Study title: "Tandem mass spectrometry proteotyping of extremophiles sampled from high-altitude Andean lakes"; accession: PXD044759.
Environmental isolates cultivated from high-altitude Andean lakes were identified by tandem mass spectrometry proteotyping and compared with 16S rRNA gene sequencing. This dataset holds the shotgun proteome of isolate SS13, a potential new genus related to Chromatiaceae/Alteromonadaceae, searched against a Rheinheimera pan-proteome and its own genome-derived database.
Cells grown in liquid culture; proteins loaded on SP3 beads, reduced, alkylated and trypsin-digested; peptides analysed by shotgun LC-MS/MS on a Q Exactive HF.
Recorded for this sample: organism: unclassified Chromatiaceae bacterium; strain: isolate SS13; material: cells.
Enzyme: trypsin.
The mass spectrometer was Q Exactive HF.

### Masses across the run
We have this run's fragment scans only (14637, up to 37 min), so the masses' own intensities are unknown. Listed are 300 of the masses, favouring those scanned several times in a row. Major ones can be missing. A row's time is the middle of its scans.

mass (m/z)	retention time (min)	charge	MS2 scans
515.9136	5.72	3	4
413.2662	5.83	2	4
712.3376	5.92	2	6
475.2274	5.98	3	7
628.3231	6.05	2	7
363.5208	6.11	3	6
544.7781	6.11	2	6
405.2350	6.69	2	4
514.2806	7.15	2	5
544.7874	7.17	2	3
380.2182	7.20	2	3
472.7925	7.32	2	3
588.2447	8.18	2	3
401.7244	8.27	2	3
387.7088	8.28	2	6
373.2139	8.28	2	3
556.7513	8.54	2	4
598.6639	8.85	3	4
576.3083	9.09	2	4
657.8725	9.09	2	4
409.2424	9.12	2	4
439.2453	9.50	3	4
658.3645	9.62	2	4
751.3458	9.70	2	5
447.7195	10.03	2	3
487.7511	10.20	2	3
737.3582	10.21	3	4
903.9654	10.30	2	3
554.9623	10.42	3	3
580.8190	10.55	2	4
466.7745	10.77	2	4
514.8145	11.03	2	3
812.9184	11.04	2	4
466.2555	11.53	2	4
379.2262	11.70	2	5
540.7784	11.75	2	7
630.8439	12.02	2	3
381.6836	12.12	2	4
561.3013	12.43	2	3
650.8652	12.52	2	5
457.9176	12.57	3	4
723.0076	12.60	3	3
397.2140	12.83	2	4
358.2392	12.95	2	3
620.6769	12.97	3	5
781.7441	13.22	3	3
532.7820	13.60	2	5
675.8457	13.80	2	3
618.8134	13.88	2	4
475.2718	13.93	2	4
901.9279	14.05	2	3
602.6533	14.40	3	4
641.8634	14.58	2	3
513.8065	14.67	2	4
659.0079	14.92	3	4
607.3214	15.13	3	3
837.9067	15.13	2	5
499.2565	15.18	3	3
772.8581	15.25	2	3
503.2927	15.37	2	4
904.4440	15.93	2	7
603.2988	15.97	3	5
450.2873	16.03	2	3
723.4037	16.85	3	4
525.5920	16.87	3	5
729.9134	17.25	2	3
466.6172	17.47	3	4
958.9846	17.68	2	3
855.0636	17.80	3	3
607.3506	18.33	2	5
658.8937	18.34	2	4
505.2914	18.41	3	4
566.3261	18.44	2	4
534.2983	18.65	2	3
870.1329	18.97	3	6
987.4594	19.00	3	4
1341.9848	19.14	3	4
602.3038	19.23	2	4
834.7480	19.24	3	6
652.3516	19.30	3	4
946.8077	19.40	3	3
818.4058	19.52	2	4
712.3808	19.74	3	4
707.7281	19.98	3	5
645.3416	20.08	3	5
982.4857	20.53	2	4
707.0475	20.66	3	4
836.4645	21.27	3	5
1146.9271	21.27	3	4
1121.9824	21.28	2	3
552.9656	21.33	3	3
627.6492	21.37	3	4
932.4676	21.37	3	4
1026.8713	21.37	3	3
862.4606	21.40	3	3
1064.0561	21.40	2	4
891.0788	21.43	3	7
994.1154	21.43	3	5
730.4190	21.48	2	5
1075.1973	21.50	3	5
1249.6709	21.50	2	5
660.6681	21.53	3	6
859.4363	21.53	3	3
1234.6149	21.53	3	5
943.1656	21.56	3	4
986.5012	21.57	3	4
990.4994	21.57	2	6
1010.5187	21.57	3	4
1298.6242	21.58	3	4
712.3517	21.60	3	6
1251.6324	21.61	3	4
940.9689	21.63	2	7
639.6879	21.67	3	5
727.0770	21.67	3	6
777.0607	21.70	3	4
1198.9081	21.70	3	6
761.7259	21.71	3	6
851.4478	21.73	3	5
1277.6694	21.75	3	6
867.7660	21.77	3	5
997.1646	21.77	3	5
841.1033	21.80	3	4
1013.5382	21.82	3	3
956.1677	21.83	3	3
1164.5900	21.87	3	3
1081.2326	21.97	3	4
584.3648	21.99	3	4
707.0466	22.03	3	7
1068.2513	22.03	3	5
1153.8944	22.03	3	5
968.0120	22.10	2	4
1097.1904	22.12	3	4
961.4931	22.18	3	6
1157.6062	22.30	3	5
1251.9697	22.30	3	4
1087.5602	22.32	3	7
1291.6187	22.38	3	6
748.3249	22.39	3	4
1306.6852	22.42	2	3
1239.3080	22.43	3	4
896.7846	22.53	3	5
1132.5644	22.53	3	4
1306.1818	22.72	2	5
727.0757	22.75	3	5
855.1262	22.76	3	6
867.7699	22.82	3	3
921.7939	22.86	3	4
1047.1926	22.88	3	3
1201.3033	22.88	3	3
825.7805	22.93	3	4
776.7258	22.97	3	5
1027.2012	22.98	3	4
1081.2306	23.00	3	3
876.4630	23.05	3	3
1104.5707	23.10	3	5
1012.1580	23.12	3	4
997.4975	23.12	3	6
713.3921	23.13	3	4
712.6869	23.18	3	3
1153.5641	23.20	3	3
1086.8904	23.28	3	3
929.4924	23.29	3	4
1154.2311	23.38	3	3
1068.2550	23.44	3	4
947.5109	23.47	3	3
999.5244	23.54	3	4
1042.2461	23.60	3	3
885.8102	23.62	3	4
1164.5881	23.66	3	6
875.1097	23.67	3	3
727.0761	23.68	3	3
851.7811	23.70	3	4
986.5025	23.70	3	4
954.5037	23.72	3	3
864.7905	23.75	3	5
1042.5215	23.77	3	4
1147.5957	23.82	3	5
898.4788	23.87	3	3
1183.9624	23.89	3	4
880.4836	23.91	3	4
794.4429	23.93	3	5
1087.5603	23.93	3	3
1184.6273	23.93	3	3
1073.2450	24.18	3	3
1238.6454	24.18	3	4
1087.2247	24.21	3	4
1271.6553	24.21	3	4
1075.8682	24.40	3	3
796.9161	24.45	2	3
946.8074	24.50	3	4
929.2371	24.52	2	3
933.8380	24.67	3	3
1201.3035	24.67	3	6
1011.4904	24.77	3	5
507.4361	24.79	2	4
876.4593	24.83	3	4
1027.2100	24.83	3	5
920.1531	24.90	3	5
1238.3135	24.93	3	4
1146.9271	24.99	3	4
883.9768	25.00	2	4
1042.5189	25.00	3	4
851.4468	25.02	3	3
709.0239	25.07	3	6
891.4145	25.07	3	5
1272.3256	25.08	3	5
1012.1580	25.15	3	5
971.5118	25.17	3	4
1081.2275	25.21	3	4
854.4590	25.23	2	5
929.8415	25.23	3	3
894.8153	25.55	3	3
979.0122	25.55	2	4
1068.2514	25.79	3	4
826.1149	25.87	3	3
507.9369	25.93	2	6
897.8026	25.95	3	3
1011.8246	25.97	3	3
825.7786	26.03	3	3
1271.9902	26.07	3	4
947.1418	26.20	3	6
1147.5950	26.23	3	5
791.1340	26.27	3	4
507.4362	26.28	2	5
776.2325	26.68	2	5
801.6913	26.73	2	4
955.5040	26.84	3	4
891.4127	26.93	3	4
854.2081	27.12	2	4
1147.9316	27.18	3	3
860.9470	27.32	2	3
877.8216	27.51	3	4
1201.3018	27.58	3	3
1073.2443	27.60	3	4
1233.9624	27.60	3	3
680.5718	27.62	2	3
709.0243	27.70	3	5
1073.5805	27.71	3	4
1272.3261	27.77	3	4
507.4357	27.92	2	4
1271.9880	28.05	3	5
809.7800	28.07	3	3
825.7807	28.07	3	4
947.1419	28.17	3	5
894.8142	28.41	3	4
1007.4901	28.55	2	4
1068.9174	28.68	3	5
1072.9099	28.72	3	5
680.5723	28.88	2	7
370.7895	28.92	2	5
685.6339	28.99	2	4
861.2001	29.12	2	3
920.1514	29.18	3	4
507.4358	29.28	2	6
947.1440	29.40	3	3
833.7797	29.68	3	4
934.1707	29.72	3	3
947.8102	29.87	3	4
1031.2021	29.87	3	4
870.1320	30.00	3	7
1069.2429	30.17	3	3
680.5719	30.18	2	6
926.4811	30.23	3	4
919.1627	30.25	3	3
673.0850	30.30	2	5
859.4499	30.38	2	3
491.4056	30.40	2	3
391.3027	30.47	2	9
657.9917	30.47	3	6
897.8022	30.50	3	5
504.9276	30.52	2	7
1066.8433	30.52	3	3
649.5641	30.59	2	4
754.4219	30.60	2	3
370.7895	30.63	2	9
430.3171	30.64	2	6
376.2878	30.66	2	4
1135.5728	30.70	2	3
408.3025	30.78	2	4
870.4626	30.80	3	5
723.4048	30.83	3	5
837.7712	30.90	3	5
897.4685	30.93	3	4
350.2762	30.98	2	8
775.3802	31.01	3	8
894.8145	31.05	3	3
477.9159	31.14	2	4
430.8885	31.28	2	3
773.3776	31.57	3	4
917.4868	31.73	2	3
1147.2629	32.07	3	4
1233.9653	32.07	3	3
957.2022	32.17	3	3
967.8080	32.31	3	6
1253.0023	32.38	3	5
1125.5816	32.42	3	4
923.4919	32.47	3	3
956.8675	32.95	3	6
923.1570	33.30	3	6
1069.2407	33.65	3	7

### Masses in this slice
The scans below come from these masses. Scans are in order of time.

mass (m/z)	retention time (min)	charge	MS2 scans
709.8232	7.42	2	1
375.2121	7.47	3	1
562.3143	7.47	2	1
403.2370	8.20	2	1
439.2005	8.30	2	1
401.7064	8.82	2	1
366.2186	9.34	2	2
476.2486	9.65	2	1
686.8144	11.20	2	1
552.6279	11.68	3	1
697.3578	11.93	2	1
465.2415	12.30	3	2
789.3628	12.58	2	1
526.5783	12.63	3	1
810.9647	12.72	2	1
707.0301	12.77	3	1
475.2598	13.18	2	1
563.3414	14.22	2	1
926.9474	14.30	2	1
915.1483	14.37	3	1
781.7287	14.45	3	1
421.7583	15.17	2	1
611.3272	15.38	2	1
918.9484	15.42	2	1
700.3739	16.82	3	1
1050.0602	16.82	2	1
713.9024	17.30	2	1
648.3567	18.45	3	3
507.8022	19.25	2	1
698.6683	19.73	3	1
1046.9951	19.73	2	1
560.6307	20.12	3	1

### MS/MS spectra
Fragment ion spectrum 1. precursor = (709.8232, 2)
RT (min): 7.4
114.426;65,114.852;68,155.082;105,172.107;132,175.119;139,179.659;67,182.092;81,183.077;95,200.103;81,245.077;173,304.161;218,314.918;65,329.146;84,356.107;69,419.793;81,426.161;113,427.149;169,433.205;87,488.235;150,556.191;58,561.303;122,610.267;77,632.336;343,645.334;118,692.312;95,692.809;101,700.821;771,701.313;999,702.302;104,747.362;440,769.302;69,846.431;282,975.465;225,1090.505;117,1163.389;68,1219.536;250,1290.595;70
Peptide call: QAEDEVDAKEER
Posterior probability: 99%
Assigned peaks:
a2+ 172.107
y1+ 175.119
b2-H2O+ 182.092
b2-NH3+ 183.077
b2+ 200.103
int ED 245.077
y2+ 304.161
b3+ 329.146
b4-H2O+ 426.161
b4-NH3+ 427.149
y3+ 433.205
y8++ 488.235
b5-NH3+ 556.191
y4+ 561.303
y10++ 610.267
y5+ 632.336
parent-H2O++ 700.821
parent-NH3++ 701.313
y6+ 747.362
b7-H2O+ 769.302
y7+ 846.431
y8+ 975.465
y9+ 1090.505
y10+ 1219.536
y11+ 1290.595

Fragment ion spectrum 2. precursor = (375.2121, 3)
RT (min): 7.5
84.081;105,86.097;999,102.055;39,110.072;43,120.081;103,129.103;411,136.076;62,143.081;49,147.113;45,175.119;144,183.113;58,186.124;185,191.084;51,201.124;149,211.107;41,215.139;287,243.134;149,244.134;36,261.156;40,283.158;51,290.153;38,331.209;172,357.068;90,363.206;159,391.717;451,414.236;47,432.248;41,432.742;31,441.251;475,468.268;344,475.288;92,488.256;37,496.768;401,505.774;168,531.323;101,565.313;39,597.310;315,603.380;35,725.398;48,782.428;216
Peptide call: IEVGKEHGVR
Posterior probability: 99%
Assigned peaks:
K-NH3 immonium 84.081
L/I immonium 86.097
E immonium 102.055
H immonium 110.072
y1+ 175.119
int GK 186.124
a2+ 215.139
b2+ 243.134
y5-H2O++ 290.153
y3+ 331.209
y6++ 363.206
y7++ 391.717
int EVGK 414.236
y8-H2O++ 432.248
y8-NH3++ 432.742
y8++ 441.251
y4+ 468.268
y9-H2O++ 496.768
y9++ 505.774
y5+ 597.310
y7+ 782.428

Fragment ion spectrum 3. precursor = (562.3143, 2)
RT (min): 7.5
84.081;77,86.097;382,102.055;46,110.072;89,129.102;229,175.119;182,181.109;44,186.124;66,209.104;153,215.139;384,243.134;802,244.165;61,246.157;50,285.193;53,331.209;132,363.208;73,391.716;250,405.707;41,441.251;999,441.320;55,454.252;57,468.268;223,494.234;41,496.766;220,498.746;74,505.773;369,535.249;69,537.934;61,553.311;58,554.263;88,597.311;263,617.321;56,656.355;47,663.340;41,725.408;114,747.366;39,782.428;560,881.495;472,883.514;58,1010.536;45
The same neutral mass as scan 2, in a different charge state and at about the same time. Shared peaks include scan 2's y3+, y4+, y5+, y6++, y7+, y7++, y8++ and y9++.
Peptide call: IEVGKEHGVR
Posterior probability: 99%
Assigned peaks:
K-NH3 immonium 84.081
L/I immonium 86.097
E immonium 102.055
H immonium 110.072
y1+ 175.119
int GK 186.124
a2+ 215.139
b2+ 243.134
int VGK 285.193
y3+ 331.209
y6++ 363.208
y7++ 391.716
y8++ 441.251
y4+ 468.268
y9-H2O++ 496.766
y9++ 505.773
parent-H2O++ 553.311
y5+ 597.311
b6+ 656.355
y6+ 725.408
y7+ 782.428
y8+ 881.495
y9+ 1010.536

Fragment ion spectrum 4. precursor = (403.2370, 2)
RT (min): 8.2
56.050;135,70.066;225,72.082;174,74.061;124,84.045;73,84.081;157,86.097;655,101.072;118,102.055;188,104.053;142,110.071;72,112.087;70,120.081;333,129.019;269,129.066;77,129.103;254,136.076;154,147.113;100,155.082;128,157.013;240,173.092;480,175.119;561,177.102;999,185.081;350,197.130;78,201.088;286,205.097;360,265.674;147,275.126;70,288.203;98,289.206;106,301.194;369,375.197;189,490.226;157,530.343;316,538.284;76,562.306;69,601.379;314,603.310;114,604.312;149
Peptide call: no peptide assigned

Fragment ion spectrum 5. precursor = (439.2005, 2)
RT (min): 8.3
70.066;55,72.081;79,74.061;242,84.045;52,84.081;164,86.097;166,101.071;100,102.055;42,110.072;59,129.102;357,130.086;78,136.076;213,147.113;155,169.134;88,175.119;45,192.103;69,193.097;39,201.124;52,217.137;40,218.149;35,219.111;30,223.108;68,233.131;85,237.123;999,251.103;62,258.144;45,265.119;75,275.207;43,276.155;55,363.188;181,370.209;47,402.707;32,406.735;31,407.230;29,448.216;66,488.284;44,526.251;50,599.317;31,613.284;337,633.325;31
Peptide call: TYSYSEK
Posterior probability: 99%
Assigned peaks:
a1+ 74.061
E-H2O immonium 84.045
K-NH3 immonium 84.081
E immonium 102.055
y1-H2O+ 129.102
y1-NH3+ 130.086
Y immonium 136.076
y1+ 147.113
int YS-CO 223.108
a2+ 237.123
int YS 251.103
y2-H2O+ 258.144
b2+ 265.119
y2+ 276.155
y3+ 363.188
y4+ 526.251
y5+ 613.284

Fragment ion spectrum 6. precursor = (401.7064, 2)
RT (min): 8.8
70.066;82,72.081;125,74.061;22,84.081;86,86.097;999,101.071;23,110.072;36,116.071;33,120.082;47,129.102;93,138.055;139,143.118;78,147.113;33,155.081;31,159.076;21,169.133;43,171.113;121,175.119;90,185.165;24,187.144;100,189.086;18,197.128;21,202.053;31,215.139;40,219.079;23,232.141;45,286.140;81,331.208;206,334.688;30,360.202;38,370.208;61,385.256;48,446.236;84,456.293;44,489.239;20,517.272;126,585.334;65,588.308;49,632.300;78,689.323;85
Peptide call: LGDADVGR
Posterior probability: 99%
Assigned peaks:
V immonium 72.081
L/I immonium 86.097
a2+ 143.118
b2+ 171.113
y1+ 175.119
y2+ 232.141
b3+ 286.140
y3+ 331.208
y4+ 446.236
y5+ 517.272
y6+ 632.300
y7+ 689.323

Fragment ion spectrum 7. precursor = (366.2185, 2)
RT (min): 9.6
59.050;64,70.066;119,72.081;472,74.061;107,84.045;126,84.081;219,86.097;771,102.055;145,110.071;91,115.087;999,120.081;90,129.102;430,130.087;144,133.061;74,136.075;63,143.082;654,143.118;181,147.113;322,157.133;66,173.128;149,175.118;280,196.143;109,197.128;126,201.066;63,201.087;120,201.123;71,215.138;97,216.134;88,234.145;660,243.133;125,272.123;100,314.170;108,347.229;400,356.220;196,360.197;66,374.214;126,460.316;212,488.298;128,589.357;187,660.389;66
Peptide call: AAEILSK
Posterior probability: 99%
Assigned peaks:
E-H2O immonium 84.045
K-NH3 immonium 84.081
L/I immonium 86.097
E immonium 102.055
a2+ 115.087
y1-H2O+ 129.102
y1-NH3+ 130.087
b2+ 143.082
y1+ 147.113
int LS-CO 173.128
int AE 201.087
int LS 201.123
int EI-CO 215.138
y2-H2O+ 216.134
y2+ 234.145
int EI 243.133
b3+ 272.123
int AEI 314.170
y3+ 347.229
int EIL 356.220
y4+ 460.316
y5+ 589.357
y6+ 660.389

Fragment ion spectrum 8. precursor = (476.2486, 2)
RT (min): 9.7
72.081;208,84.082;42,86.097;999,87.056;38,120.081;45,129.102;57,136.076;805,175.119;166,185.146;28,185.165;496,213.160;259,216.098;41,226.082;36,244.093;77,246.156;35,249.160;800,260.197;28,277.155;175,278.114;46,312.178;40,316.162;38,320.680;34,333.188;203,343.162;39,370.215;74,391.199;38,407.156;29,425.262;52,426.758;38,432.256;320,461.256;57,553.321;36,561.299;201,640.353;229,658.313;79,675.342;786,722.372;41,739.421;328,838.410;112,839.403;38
Peptide call: LYNEVSAR
Posterior probability: 99%
Assigned peaks:
V immonium 72.081
L/I immonium 86.097
N immonium 87.056
Y immonium 136.076
y1+ 175.119
int NE-CO 216.098
int NE-H2O 226.082
int NE 244.093
y2+ 246.156
a2+ 249.160
b2+ 277.155
int YN 278.114
y3-NH3+ 316.162
y3+ 333.188
int NEV 343.162
b3+ 391.199
int YNE 407.156
y4+ 432.256
y5+ 561.299
y6-NH3+ 658.313
y6+ 675.342
y7+ 838.410
Likely interfering peptide: VIVSQLHR, charge 2, m/z 476.29; its peaks: b2+ 213.160, y2+ 312.178, y3+ 425.262, y4+ 553.321, y5+ 640.353, y6+ 739.421

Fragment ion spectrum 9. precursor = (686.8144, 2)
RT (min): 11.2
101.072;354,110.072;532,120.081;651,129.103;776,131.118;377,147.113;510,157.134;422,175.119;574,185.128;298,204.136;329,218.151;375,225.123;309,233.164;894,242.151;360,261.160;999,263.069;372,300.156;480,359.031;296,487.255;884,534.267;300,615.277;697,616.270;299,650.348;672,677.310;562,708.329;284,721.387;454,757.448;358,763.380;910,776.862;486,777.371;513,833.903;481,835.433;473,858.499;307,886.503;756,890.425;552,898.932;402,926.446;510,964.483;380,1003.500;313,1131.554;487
Peptide call: LADM[Oxidation]YTQMNAAK
Posterior probability: 90%
Assigned peaks:
Q immonium 101.072
y1-H2O+ 129.103
y1+ 147.113
a2+ 157.134
b2+ 185.128
y2+ 218.151
b3+ 300.156
y5+ 534.267
y7+ 763.380
y8+ 926.446

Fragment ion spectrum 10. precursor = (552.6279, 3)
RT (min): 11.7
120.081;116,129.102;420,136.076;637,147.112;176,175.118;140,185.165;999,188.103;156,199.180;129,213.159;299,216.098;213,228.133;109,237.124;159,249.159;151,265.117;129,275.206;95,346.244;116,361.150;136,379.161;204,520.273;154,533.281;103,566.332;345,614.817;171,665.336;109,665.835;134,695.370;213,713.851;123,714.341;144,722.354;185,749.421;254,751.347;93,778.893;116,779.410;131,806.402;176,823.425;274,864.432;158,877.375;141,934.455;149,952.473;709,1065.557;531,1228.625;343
Peptide call: VLNTYIEQEGYAKK
Posterior probability: 99%
Assigned peaks:
y1-H2O+ 129.102
Y immonium 136.076
y1+ 147.112
a2+ 185.165
int NT-CO 188.103
b2+ 213.159
int NT 216.098
int LN 228.133
int TY-CO 237.124
int TY 265.117
y2+ 275.206
y3+ 346.244
int NTY-H2O 361.150
int NTY 379.161
y9++ 533.281
y5+ 566.332
y10++ 614.817
y11++ 665.336
y11++ iso1 665.835
y6+ 695.370
y12-NH3++ 713.851
y12++ 722.354
y13++ 778.893
y7-NH3+ 806.402
y7+ 823.425
y8-H2O+ 934.455
y8+ 952.473
y9+ 1065.557
y10+ 1228.625

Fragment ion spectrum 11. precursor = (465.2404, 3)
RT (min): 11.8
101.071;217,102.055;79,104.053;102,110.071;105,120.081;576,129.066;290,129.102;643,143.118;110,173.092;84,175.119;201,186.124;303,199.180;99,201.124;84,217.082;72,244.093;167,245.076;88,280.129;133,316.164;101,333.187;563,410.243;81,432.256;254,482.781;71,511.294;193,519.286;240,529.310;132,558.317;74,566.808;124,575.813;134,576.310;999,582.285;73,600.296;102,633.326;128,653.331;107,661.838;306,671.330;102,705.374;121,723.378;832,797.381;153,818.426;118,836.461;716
Peptide call: AGDEGKLFGSVGTR
Posterior probability: 99%
Assigned peaks:
a2+ 101.071
E immonium 102.055
F immonium 120.081
b2+ 129.066
y1+ 175.119
int GK 186.124
int DE-CO 217.082
b3+ 244.093
int DE 245.076
y3-NH3+ 316.164
y3+ 333.187
y4+ 432.256
y9++ 482.781
y10++ 511.294
y5+ 519.286
y11-H2O++ 566.808
y11++ 575.813
y6+ 576.310
y12++ 633.326
y13++ 661.838
b7+ 671.330
y7+ 723.378
y8+ 836.461

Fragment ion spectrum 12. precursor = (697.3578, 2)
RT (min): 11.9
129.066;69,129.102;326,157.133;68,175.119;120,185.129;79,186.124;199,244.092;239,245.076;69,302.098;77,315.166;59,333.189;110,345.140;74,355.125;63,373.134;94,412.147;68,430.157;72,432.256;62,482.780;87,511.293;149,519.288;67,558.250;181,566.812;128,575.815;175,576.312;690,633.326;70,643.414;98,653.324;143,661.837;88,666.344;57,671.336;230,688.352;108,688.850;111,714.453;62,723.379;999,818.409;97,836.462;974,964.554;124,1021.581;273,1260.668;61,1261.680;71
Same neutral mass as scan 11, in a different charge state and at about the same time. Recurring here: scan 11's y6+, y7+, y8+, y9++, y10++, y11++, y12++ and y13++.
Peptide call: AGDEGKLFGSVGTR
Posterior probability: 99%
Assigned peaks:
b2+ 129.066
y1+ 175.119
int GK 186.124
b3+ 244.092
int DE 245.076
int GDE 302.098
int EGK 315.166
y3+ 333.189
a4+ 345.140
b4-H2O+ 355.125
b4+ 373.134
b5-H2O+ 412.147
b5+ 430.157
y4+ 432.256
y9++ 482.780
y10++ 511.293
y5+ 519.288
b6+ 558.250
y11-H2O++ 566.812
y11++ 575.815
y6+ 576.312
y12++ 633.326
b7-H2O+ 653.324
y13++ 661.837
b7+ 671.336
parent-H2O++ 688.352
parent-NH3++ 688.850
y7+ 723.379
b8+ 818.409
y8+ 836.462
y9+ 964.554
y10+ 1021.581

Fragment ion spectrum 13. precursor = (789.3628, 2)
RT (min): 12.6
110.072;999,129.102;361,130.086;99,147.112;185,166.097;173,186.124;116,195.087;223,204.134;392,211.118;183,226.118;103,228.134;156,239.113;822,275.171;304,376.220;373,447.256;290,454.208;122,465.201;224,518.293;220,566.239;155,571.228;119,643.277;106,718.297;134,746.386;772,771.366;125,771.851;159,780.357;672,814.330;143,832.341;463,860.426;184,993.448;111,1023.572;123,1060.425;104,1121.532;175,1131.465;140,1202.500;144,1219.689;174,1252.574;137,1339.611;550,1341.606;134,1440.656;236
Peptide call: HTSMNFNPMAATAGK
Posterior probability: 99%
Assigned peaks:
H immonium 110.072
y1-H2O+ 129.102
y1-NH3+ 130.086
y1+ 147.112
y2-H2O+ 186.124
y2+ 204.134
a2+ 211.118
b2+ 239.113
y3+ 275.171
y4+ 376.220
y5+ 447.256
b8++ 465.201
y6+ 518.293
b10++ 566.239
b5+ 571.228
b12-H2O++ 643.277
b6+ 718.297
y8+ 746.386
parent-H2O++ 780.357
b7-H2O+ 814.330
b7+ 832.341
y9+ 860.426
b9+ 1060.425
y11+ 1121.532
b10+ 1131.465
b11+ 1202.500
y12+ 1252.574
y13+ 1339.611
y14+ 1440.656

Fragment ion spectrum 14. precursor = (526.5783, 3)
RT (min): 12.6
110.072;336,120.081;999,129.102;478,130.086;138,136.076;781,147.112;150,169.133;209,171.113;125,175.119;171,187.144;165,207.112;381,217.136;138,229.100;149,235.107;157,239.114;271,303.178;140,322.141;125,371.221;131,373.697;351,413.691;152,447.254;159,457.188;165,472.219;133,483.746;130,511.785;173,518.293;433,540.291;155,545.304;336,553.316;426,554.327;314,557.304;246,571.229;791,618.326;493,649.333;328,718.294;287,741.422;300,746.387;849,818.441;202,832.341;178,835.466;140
Peptide call: HTAM[Oxidation]NFNPMAATAGK
Posterior probability: 80%
Other possibilities: HTSMNFNPMAATAGK, probability 10%
Assigned peaks (best match):
H immonium 110.072
F immonium 120.081
y1-H2O+ 129.102
y1-NH3+ 130.086
y1+ 147.112
b4++ 229.100
b2+ 239.114
y8++ 373.697
y5+ 447.254
b4+ 457.188
int PMAAT 472.219
y6+ 518.293
b5+ 571.229
y7+ 649.333
b6+ 718.294
y8+ 746.387
b7+ 832.341

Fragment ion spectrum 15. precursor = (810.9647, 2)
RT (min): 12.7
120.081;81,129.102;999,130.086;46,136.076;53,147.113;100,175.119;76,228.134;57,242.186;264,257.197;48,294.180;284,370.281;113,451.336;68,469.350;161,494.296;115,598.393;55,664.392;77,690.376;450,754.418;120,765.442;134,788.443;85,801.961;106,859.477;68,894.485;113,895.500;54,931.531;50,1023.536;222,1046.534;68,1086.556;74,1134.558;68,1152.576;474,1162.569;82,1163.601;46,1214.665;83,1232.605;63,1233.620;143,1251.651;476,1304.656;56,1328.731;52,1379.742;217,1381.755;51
Peptide call: LKKVEEETGLSIFK
Posterior probability: 99%
Assigned peaks:
F immonium 120.081
y1-H2O+ 129.102
y1-NH3+ 130.086
y1+ 147.113
b2+ 242.186
int KK 257.197
y2+ 294.180
b3+ 370.281
b4-H2O+ 451.336
b4+ 469.350
y4+ 494.296
b5+ 598.393
y6+ 664.392
y12++ 690.376
y13++ 754.418
y7+ 765.442
parent-H2O++ 801.961
y8+ 894.485
y9+ 1023.536
y10-H2O+ 1134.558
y10+ 1152.576
b11+ 1214.665
y11-H2O+ 1233.620
y11+ 1251.651
y12+ 1379.742

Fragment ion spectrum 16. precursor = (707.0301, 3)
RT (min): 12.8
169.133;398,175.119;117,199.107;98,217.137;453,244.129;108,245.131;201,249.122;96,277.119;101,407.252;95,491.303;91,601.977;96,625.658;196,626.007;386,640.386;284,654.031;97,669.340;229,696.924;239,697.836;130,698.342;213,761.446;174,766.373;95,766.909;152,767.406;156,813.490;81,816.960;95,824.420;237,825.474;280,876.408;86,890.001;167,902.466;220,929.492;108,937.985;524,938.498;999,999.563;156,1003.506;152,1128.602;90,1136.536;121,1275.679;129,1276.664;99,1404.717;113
Peptide call: IMAGVDKEFEGEARPLAGTK
Posterior probability: 99%
Assigned peaks:
a2+ 217.137
b2+ 245.131
y8++ 407.252
y17+++ 601.977
y18+++ 625.658
y19+++ 669.340
y14++ 766.909
y14++ iso1 767.406
y8+ 813.490
y15++ 824.420
y17++ 902.466
y18++ 937.985
y10+ 999.563
y19++ 1003.506
y11+ 1128.602
y12+ 1275.679
y13+ 1404.717

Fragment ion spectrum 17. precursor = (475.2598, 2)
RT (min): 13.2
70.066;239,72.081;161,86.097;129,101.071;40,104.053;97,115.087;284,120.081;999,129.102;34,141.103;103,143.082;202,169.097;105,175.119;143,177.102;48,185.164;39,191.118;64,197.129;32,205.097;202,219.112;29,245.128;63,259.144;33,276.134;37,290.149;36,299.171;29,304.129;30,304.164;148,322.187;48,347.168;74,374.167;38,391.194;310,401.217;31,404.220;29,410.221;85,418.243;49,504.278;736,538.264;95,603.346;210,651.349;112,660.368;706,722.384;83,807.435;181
Peptide call: AAFGVISER
Posterior probability: 99%
Assigned peaks:
V immonium 72.081
L/I immonium 86.097
a2+ 115.087
F immonium 120.081
b2+ 143.082
y1+ 175.119
int FG-CO 177.102
int AF-CO 191.118
int FG 205.097
int AF 219.112
int AFG 276.134
b3+ 290.149
y2+ 304.164
b4+ 347.168
y3-NH3+ 374.167
y3+ 391.194
y7++ 404.220
y4+ 504.278
y5+ 603.346
y6+ 660.368
y7+ 807.435

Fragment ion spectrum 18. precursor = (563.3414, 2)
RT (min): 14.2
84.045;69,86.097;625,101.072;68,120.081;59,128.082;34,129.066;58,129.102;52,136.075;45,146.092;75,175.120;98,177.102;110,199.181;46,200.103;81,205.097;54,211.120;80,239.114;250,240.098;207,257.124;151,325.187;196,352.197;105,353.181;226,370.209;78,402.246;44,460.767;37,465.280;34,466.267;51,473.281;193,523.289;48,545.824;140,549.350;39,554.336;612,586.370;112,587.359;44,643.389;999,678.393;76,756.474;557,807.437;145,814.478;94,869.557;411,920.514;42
Peptide call: QQIIGLAQVR
Posterior probability: 99%
Assigned peaks:
Q-NH3 immonium 84.045
L/I immonium 86.097
a1+ 101.072
y1+ 175.120
int AQ 200.103
b2-H2O+ 239.114
b2-NH3+ 240.098
b2+ 257.124
b3-H2O+ 352.197
b3-NH3+ 353.181
b3+ 370.209
y3+ 402.246
b4-H2O+ 465.280
b4-NH3+ 466.267
y4+ 473.281
b5-NH3+ 523.289
parent-H2O++ 554.336
y5+ 586.370
y6+ 643.389
y7+ 756.474
y8+ 869.557

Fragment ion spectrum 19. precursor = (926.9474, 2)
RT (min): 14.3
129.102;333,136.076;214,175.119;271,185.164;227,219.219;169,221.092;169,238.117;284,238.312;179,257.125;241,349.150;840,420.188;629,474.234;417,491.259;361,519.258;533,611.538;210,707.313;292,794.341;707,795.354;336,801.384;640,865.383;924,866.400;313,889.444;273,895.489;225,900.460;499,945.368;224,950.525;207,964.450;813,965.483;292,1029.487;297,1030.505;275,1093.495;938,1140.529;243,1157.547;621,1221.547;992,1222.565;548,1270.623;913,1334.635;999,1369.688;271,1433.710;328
Peptide call: YGQAVLQEVASEQM[Oxidation]QR
Posterior probability: 99%
Assigned peaks:
Y immonium 136.076
y1+ 175.119
b2+ 221.092
int GQA 257.125
b3+ 349.150
b4+ 420.188
a5+ 491.259
b5+ 519.258
y5+ 707.313
y6+ 794.341
y7-CH4SO+ 801.384
y7+ 865.383
b8+ 889.444
y8+ 964.450
y9+ 1093.495
y10-CH4SO+ 1157.547
y10+ 1221.547
y11+ 1334.635
y12+ 1433.710

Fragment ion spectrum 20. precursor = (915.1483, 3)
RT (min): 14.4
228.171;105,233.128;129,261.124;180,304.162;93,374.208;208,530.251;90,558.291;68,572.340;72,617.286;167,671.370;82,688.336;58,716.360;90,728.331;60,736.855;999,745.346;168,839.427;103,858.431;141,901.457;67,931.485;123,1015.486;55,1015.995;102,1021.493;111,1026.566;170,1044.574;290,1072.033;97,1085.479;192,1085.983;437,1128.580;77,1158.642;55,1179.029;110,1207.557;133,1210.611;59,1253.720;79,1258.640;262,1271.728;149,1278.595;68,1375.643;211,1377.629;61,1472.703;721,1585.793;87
Peptide call: VKPYLINDSKLPPAGEYLQSPEER
Posterior probability: 99%
Assigned peaks:
b2+ 228.171
int PY-CO 233.128
int PY 261.124
y2+ 304.162
int PYL 374.208
y4+ 530.251
y5+ 617.286
y12++ 688.336
int PYLIND 716.360
y6-NH3+ 728.331
y13++ 736.855
y6+ 745.346
y22+++ 839.427
y7+ 858.431
y18++ 1015.486
y18++ iso1 1015.995
y8+ 1021.493
y19++ 1072.033
y20++ 1128.580
b10+ 1158.642
y10+ 1207.557
b11-H2O+ 1253.720
y22++ 1258.640
b11+ 1271.728
y11+ 1278.595
y12+ 1375.643
y13+ 1472.703
y14+ 1585.793

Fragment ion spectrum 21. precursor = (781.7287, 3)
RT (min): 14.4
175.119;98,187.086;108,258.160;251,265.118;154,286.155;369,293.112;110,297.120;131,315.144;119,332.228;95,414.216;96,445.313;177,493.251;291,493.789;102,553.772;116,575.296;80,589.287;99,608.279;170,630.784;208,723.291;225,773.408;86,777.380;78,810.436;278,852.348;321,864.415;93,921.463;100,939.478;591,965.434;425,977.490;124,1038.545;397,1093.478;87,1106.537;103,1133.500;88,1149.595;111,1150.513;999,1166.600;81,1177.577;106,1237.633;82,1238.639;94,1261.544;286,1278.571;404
Peptide call: YEQKIDSLEAQVESYDLGKK
Posterior probability: 99%
Assigned peaks:
a2+ 265.118
b2+ 293.112
y3+ 332.228
y4+ 445.313
b9++ 553.772
y10-NH3++ 575.296
b10++ 589.287
b6+ 777.380
y7+ 810.436
b7+ 864.415
y8-H2O+ 921.463
y8+ 939.478
b8+ 977.490
y9+ 1038.545
b9+ 1106.537
y10-NH3+ 1149.595
y10+ 1166.600
b10+ 1177.577
y11+ 1237.633
y11+ iso1 1238.639

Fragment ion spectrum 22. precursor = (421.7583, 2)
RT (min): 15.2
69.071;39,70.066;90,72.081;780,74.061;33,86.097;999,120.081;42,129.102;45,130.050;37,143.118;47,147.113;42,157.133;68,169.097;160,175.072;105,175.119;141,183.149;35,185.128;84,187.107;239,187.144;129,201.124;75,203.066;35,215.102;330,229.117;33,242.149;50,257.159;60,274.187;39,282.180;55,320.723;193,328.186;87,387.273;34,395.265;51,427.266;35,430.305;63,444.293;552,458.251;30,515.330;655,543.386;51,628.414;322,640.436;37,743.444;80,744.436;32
Peptide call: VDIAGLVR
Posterior probability: 99%
Assigned peaks:
V immonium 72.081
L/I immonium 86.097
int IA-CO 157.133
y1+ 175.119
int IA 185.128
a2+ 187.107
int DI-CO 201.124
b2+ 215.102
int DI 229.117
int IAG 242.149
y2-NH3+ 257.159
y2+ 274.187
b3+ 328.186
y3+ 387.273
y4-NH3+ 427.266
y4+ 444.293
y5+ 515.330
y6+ 628.414
y7+ 743.444

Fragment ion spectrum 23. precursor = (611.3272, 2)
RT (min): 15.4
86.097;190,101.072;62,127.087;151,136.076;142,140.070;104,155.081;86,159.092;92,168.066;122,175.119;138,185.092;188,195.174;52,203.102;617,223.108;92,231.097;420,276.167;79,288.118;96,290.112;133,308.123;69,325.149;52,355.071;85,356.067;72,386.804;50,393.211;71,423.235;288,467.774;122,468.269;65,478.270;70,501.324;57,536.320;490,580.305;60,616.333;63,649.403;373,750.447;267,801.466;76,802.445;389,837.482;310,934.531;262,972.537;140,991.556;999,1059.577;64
Peptide call: TEGPSTLIFTR
Posterior probability: 99%
Assigned peaks:
L/I immonium 86.097
int GP-CO 127.087
int GP 155.081
y1+ 175.119
int PS 185.092
a2+ 203.102
b2+ 231.097
y2+ 276.167
b3+ 288.118
y3+ 423.235
y8++ 467.774
y4+ 536.320
y5+ 649.403
y6+ 750.447
y7+ 837.482
y8+ 934.531
y9+ 991.556

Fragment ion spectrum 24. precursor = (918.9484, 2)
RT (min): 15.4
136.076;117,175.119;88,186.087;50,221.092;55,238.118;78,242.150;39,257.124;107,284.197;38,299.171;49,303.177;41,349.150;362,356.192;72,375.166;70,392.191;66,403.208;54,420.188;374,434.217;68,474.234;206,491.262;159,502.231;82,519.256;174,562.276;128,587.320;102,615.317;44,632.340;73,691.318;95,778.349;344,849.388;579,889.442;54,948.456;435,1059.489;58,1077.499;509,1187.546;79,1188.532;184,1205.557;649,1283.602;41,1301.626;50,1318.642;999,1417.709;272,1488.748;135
Against scan 19, this peptide measures about 16.00 Da lighter. Recurring here: scan 19's b2+, b3+, b4+, b5+, b8+ and y1+. Shifted by that mass: that scan's y5+ to 691.318, y6+ to 778.349, y7+ to 849.388, y8+ to 948.456, y9+ to 1077.499.
Peptide call: YGQAVLQEVASEQMQR
Posterior probability: 99%
Assigned peaks:
Y immonium 136.076
y1+ 175.119
int GQ 186.087
b2+ 221.092
int LQ 242.150
int GQA 257.124
int AVL 284.197
int QAV 299.171
y2+ 303.177
b3+ 349.150
int GQAV 356.192
a4+ 392.191
b4+ 420.188
y3+ 434.217
a5+ 491.262
b5-NH3+ 502.231
b5+ 519.256
y4+ 562.276
b6-NH3+ 615.317
b6+ 632.340
y5+ 691.318
y6+ 778.349
y7+ 849.388
b8+ 889.442
y8+ 948.456
y9-H2O+ 1059.489
y9+ 1077.499
y10-H2O+ 1187.546
y10-NH3+ 1188.532
y10+ 1205.557
y11-NH3+ 1301.626
y11+ 1318.642
y12+ 1417.709
y13+ 1488.748

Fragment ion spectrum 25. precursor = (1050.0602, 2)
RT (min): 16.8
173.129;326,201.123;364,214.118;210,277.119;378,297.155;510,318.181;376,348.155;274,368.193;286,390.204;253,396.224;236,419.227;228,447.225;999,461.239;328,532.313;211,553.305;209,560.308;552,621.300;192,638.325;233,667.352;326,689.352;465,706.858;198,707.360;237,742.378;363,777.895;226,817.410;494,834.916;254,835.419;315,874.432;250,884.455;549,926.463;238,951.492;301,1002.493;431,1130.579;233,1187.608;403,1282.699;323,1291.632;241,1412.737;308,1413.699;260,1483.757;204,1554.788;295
Peptide call: VAFEIEQGQKGPQAANVTVL
Posterior probability: 99%
Assigned peaks:
int VT-CO 173.129
int VT 201.123
int NV 214.118
int FE 277.119
int PQA 297.155
b3+ 318.181
int AFE 348.155
int PQAA 368.193
int FEI 390.204
a4+ 419.227
b4+ 447.225
int AFEI 461.239
a5+ 532.313
b5+ 560.308
b6+ 689.352
b13++ 706.858
b13++ iso1 707.360
b14++ 742.378
b15++ 777.895
b7+ 817.410
b16++ 834.916
b16++ iso1 835.419
b8+ 874.432
b17++ 884.455
b18-NH3++ 926.463
b9+ 1002.493
b10+ 1130.579
b11+ 1187.608
y13+ 1282.699
b14+ 1483.757
b15+ 1554.788

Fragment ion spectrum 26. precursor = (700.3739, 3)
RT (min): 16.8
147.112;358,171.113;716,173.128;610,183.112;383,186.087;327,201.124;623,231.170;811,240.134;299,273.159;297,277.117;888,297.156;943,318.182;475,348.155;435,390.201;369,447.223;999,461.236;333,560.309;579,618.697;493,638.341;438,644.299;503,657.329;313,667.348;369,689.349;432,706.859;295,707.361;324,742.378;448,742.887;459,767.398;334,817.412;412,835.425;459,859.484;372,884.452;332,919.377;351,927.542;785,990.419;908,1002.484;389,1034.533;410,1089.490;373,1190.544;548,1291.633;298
The same neutral mass as scan 25, in a different charge state and at about the same time. The peaks in common include scan 25's b4+, b5+, b6+, b7+, b9+, b13++, b14++ and b17++.
Peptide call: VAFEIEQGQKGPQAANVTVL
Posterior probability: 99%
Assigned peaks:
b2+ 171.113
y2+ 231.170
int PQA 297.156
b3+ 318.182
int AFE 348.155
int FEI 390.201
b4+ 447.223
int AFEI 461.236
b5+ 560.309
y19+++ 667.348
b6+ 689.349
b13++ 706.859
b13++ iso1 707.361
b14++ 742.378
b7+ 817.412
b17++ 884.452
b9+ 1002.484

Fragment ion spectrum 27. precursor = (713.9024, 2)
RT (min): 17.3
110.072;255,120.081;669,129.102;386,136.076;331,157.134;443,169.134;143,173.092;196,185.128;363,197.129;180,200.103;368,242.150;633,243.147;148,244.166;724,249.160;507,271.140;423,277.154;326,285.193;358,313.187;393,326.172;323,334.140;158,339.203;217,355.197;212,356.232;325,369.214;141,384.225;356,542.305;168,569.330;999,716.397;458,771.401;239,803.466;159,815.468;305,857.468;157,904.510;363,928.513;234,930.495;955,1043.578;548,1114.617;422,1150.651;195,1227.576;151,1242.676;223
Peptide call: LAGAAIDVFPVEPK
Posterior probability: 50%
Other possibilities: IAGAAIDVFPVEPK, probability 50%
Assigned peaks (best match):
F immonium 120.081
y1-H2O+ 129.102
a2+ 157.134
int PV-CO 169.134
b2+ 185.128
int PV 197.129
int AGA 200.103
b3+ 242.150
y2+ 244.166
int AGAA 271.140
a4+ 285.193
b4+ 313.187
int PVE 326.172
y3-H2O+ 355.197
a5+ 356.232
b5+ 384.225
y5+ 569.330
y6+ 716.397
y7+ 815.468
y8+ 930.495
y9+ 1043.578
y10+ 1114.617
y12+ 1242.676

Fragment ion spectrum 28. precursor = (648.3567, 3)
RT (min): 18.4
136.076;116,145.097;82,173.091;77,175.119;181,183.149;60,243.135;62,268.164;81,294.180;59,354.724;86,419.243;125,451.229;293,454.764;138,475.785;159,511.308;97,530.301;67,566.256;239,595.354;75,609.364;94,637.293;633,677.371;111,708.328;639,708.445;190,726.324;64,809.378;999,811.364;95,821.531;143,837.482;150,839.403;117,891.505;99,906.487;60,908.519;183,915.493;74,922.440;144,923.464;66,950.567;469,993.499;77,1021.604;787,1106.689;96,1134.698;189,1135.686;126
Peptide call: LPIRVELEALTAADFER
Posterior probability: 99%
Assigned peaks:
int TA-CO 145.097
int TA 173.091
y1+ 175.119
a2+ 183.149
int EL 243.135
b6++ 354.724
y3+ 451.229
b8++ 475.785
b9++ 511.308
y4+ 566.256
int PIRVE 595.354
b11-H2O++ 609.364
y5+ 637.293
y6+ 708.328
b6+ 708.445
y7+ 809.378
b7+ 821.531
y16-H2O++ 906.487
y16++ 915.493
b8+ 950.567
y9+ 993.499
b9+ 1021.604
a10+ 1106.689
b10+ 1134.698

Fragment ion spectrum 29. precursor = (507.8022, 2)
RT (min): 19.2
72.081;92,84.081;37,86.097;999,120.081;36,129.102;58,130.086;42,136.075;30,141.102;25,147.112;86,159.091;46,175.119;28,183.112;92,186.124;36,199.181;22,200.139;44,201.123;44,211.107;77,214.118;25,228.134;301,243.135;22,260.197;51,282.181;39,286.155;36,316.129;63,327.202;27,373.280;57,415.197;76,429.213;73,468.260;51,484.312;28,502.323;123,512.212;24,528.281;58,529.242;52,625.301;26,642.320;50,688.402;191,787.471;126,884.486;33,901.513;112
Peptide call: INVWELIK
Posterior probability: 99%
Assigned peaks:
V immonium 72.081
K-NH3 immonium 84.081
L/I immonium 86.097
y1-H2O+ 129.102
y1-NH3+ 130.086
y1+ 147.112
W immonium 159.091
int NV-CO 186.124
a2+ 200.139
b2-NH3+ 211.107
int NV 214.118
b2+ 228.134
int EL 243.135
y2+ 260.197
int VW 286.155
int WE 316.129
b3+ 327.202
y3+ 373.280
int VWE 415.197
int WEL 429.213
y4-H2O+ 484.312
y4+ 502.323
int VWEL 528.281
int NVWE 529.242
b5-NH3+ 625.301
b5+ 642.320
y5+ 688.402
y6+ 787.471
y7-NH3+ 884.486
y7+ 901.513

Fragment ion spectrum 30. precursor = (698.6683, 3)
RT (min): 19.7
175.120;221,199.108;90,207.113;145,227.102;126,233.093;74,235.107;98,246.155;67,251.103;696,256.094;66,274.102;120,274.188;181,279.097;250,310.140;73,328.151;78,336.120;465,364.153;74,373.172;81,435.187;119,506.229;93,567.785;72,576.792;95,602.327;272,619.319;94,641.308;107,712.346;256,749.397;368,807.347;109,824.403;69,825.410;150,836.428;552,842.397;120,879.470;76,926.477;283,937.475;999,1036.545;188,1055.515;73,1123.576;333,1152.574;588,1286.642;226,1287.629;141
Peptide call: DYGVASDVYSVTSFNELAR as its M+1 isotope
Posterior probability: 99%
Assigned peaks:
y1+ 175.120
int SF-CO 207.113
int SF 235.107
y2+ 246.155
a2+ 251.103
int ASD-H2O 256.094
int ASD 274.102
b2+ 279.097
b3+ 336.120
int VASD 373.172
b4+ 435.187
b5+ 506.229
y5+ 602.327
y6+ 749.397
b8+ 807.347
y7+ 836.428
y8+ 937.475
y9+ 1036.545
y10+ 1123.576
y11+ 1286.642

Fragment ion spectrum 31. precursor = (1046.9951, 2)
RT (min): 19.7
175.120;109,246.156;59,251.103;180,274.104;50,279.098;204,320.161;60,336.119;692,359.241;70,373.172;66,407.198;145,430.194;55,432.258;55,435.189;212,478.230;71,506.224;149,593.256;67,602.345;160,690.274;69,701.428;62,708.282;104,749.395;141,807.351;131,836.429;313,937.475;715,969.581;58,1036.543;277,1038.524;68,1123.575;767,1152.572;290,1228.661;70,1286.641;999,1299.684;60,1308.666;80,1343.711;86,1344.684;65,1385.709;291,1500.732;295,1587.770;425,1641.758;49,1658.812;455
Peptide call: DYGVASDVYSVTSFNELAR
Posterior probability: 99%
Assigned peaks:
y1+ 175.120
y2+ 246.156
a2+ 251.103
int ASD 274.104
b2+ 279.098
int YGV 320.161
b3+ 336.119
y3+ 359.241
int VASD 373.172
b4+ 435.189
a5+ 478.230
b5+ 506.224
b6+ 593.256
b7-H2O+ 690.274
b7+ 708.282
y6+ 749.395
b8+ 807.351
y7+ 836.429
y8+ 937.475
y9+ 1036.543
y10+ 1123.575
y11+ 1286.641
y12+ 1385.709
y13+ 1500.732
y14+ 1587.770
y15+ 1658.812

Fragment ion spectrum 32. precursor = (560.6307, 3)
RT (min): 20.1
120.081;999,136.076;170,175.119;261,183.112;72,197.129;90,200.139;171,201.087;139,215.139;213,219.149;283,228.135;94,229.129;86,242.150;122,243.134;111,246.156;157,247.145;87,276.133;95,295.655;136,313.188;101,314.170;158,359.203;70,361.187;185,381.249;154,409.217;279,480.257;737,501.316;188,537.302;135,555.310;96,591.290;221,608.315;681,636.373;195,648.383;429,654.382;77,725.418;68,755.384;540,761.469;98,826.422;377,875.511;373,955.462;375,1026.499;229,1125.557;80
Peptide call: ELAIQVAEAFQAYAR
Posterior probability: 99%
Assigned peaks:
F immonium 120.081
Y immonium 136.076
y1+ 175.119
int QV-CO 200.139
int AE 201.087
a2+ 215.139
int QV 228.135
y2-NH3+ 229.129
int IQ 242.150
b2+ 243.134
y2+ 246.156
int FQ 276.133
int AIQ 313.188
b3+ 314.170
y3+ 409.217
y4+ 480.257
b5-H2O+ 537.302
b5+ 555.310
y5-NH3+ 591.290
y5+ 608.315
b6-H2O+ 636.373
b6+ 654.382
b7+ 725.418
y6+ 755.384
y7+ 826.422
y8+ 955.462
y9+ 1026.499
y10+ 1125.557

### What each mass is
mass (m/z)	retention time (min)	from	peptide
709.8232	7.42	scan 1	QAEDEVDAKEER
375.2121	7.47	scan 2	IEVGKEHGVR
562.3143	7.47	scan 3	IEVGKEHGVR
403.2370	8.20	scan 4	unknown
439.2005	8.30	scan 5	TYSYSEK
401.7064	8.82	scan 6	LGDADVGR
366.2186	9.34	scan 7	AAEILSK
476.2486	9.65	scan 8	LYNEVSAR
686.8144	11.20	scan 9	LADM[Oxidation]YTQMNAAK
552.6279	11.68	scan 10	VLNTYIEQEGYAKK
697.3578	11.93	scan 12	AGDEGKLFGSVGTR
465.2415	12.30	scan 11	AGDEGKLFGSVGTR
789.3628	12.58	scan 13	HTSMNFNPMAATAGK
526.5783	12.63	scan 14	HTAM[Oxidation]NFNPMAATAGK (uncertain)
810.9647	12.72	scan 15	LKKVEEETGLSIFK
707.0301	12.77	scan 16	IMAGVDKEFEGEARPLAGTK
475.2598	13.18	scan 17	AAFGVISER
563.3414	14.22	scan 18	QQIIGLAQVR
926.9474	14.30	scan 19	YGQAVLQEVASEQM[Oxidation]QR
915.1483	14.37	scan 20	VKPYLINDSKLPPAGEYLQSPEER
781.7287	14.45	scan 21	YEQKIDSLEAQVESYDLGKK
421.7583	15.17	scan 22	VDIAGLVR
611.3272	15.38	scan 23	TEGPSTLIFTR
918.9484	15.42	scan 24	YGQAVLQEVASEQMQR
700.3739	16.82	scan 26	VAFEIEQGQKGPQAANVTVL
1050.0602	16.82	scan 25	VAFEIEQGQKGPQAANVTVL
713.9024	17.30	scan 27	LAGAAIDVFPVEPK (I or L uncertain)
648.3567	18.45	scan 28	LPIRVELEALTAADFER
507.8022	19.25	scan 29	INVWELIK
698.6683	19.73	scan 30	DYGVASDVYSVTSFNELAR as its M+1 isotope
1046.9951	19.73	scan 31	DYGVASDVYSVTSFNELAR
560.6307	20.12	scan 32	ELAIQVAEAFQAYAR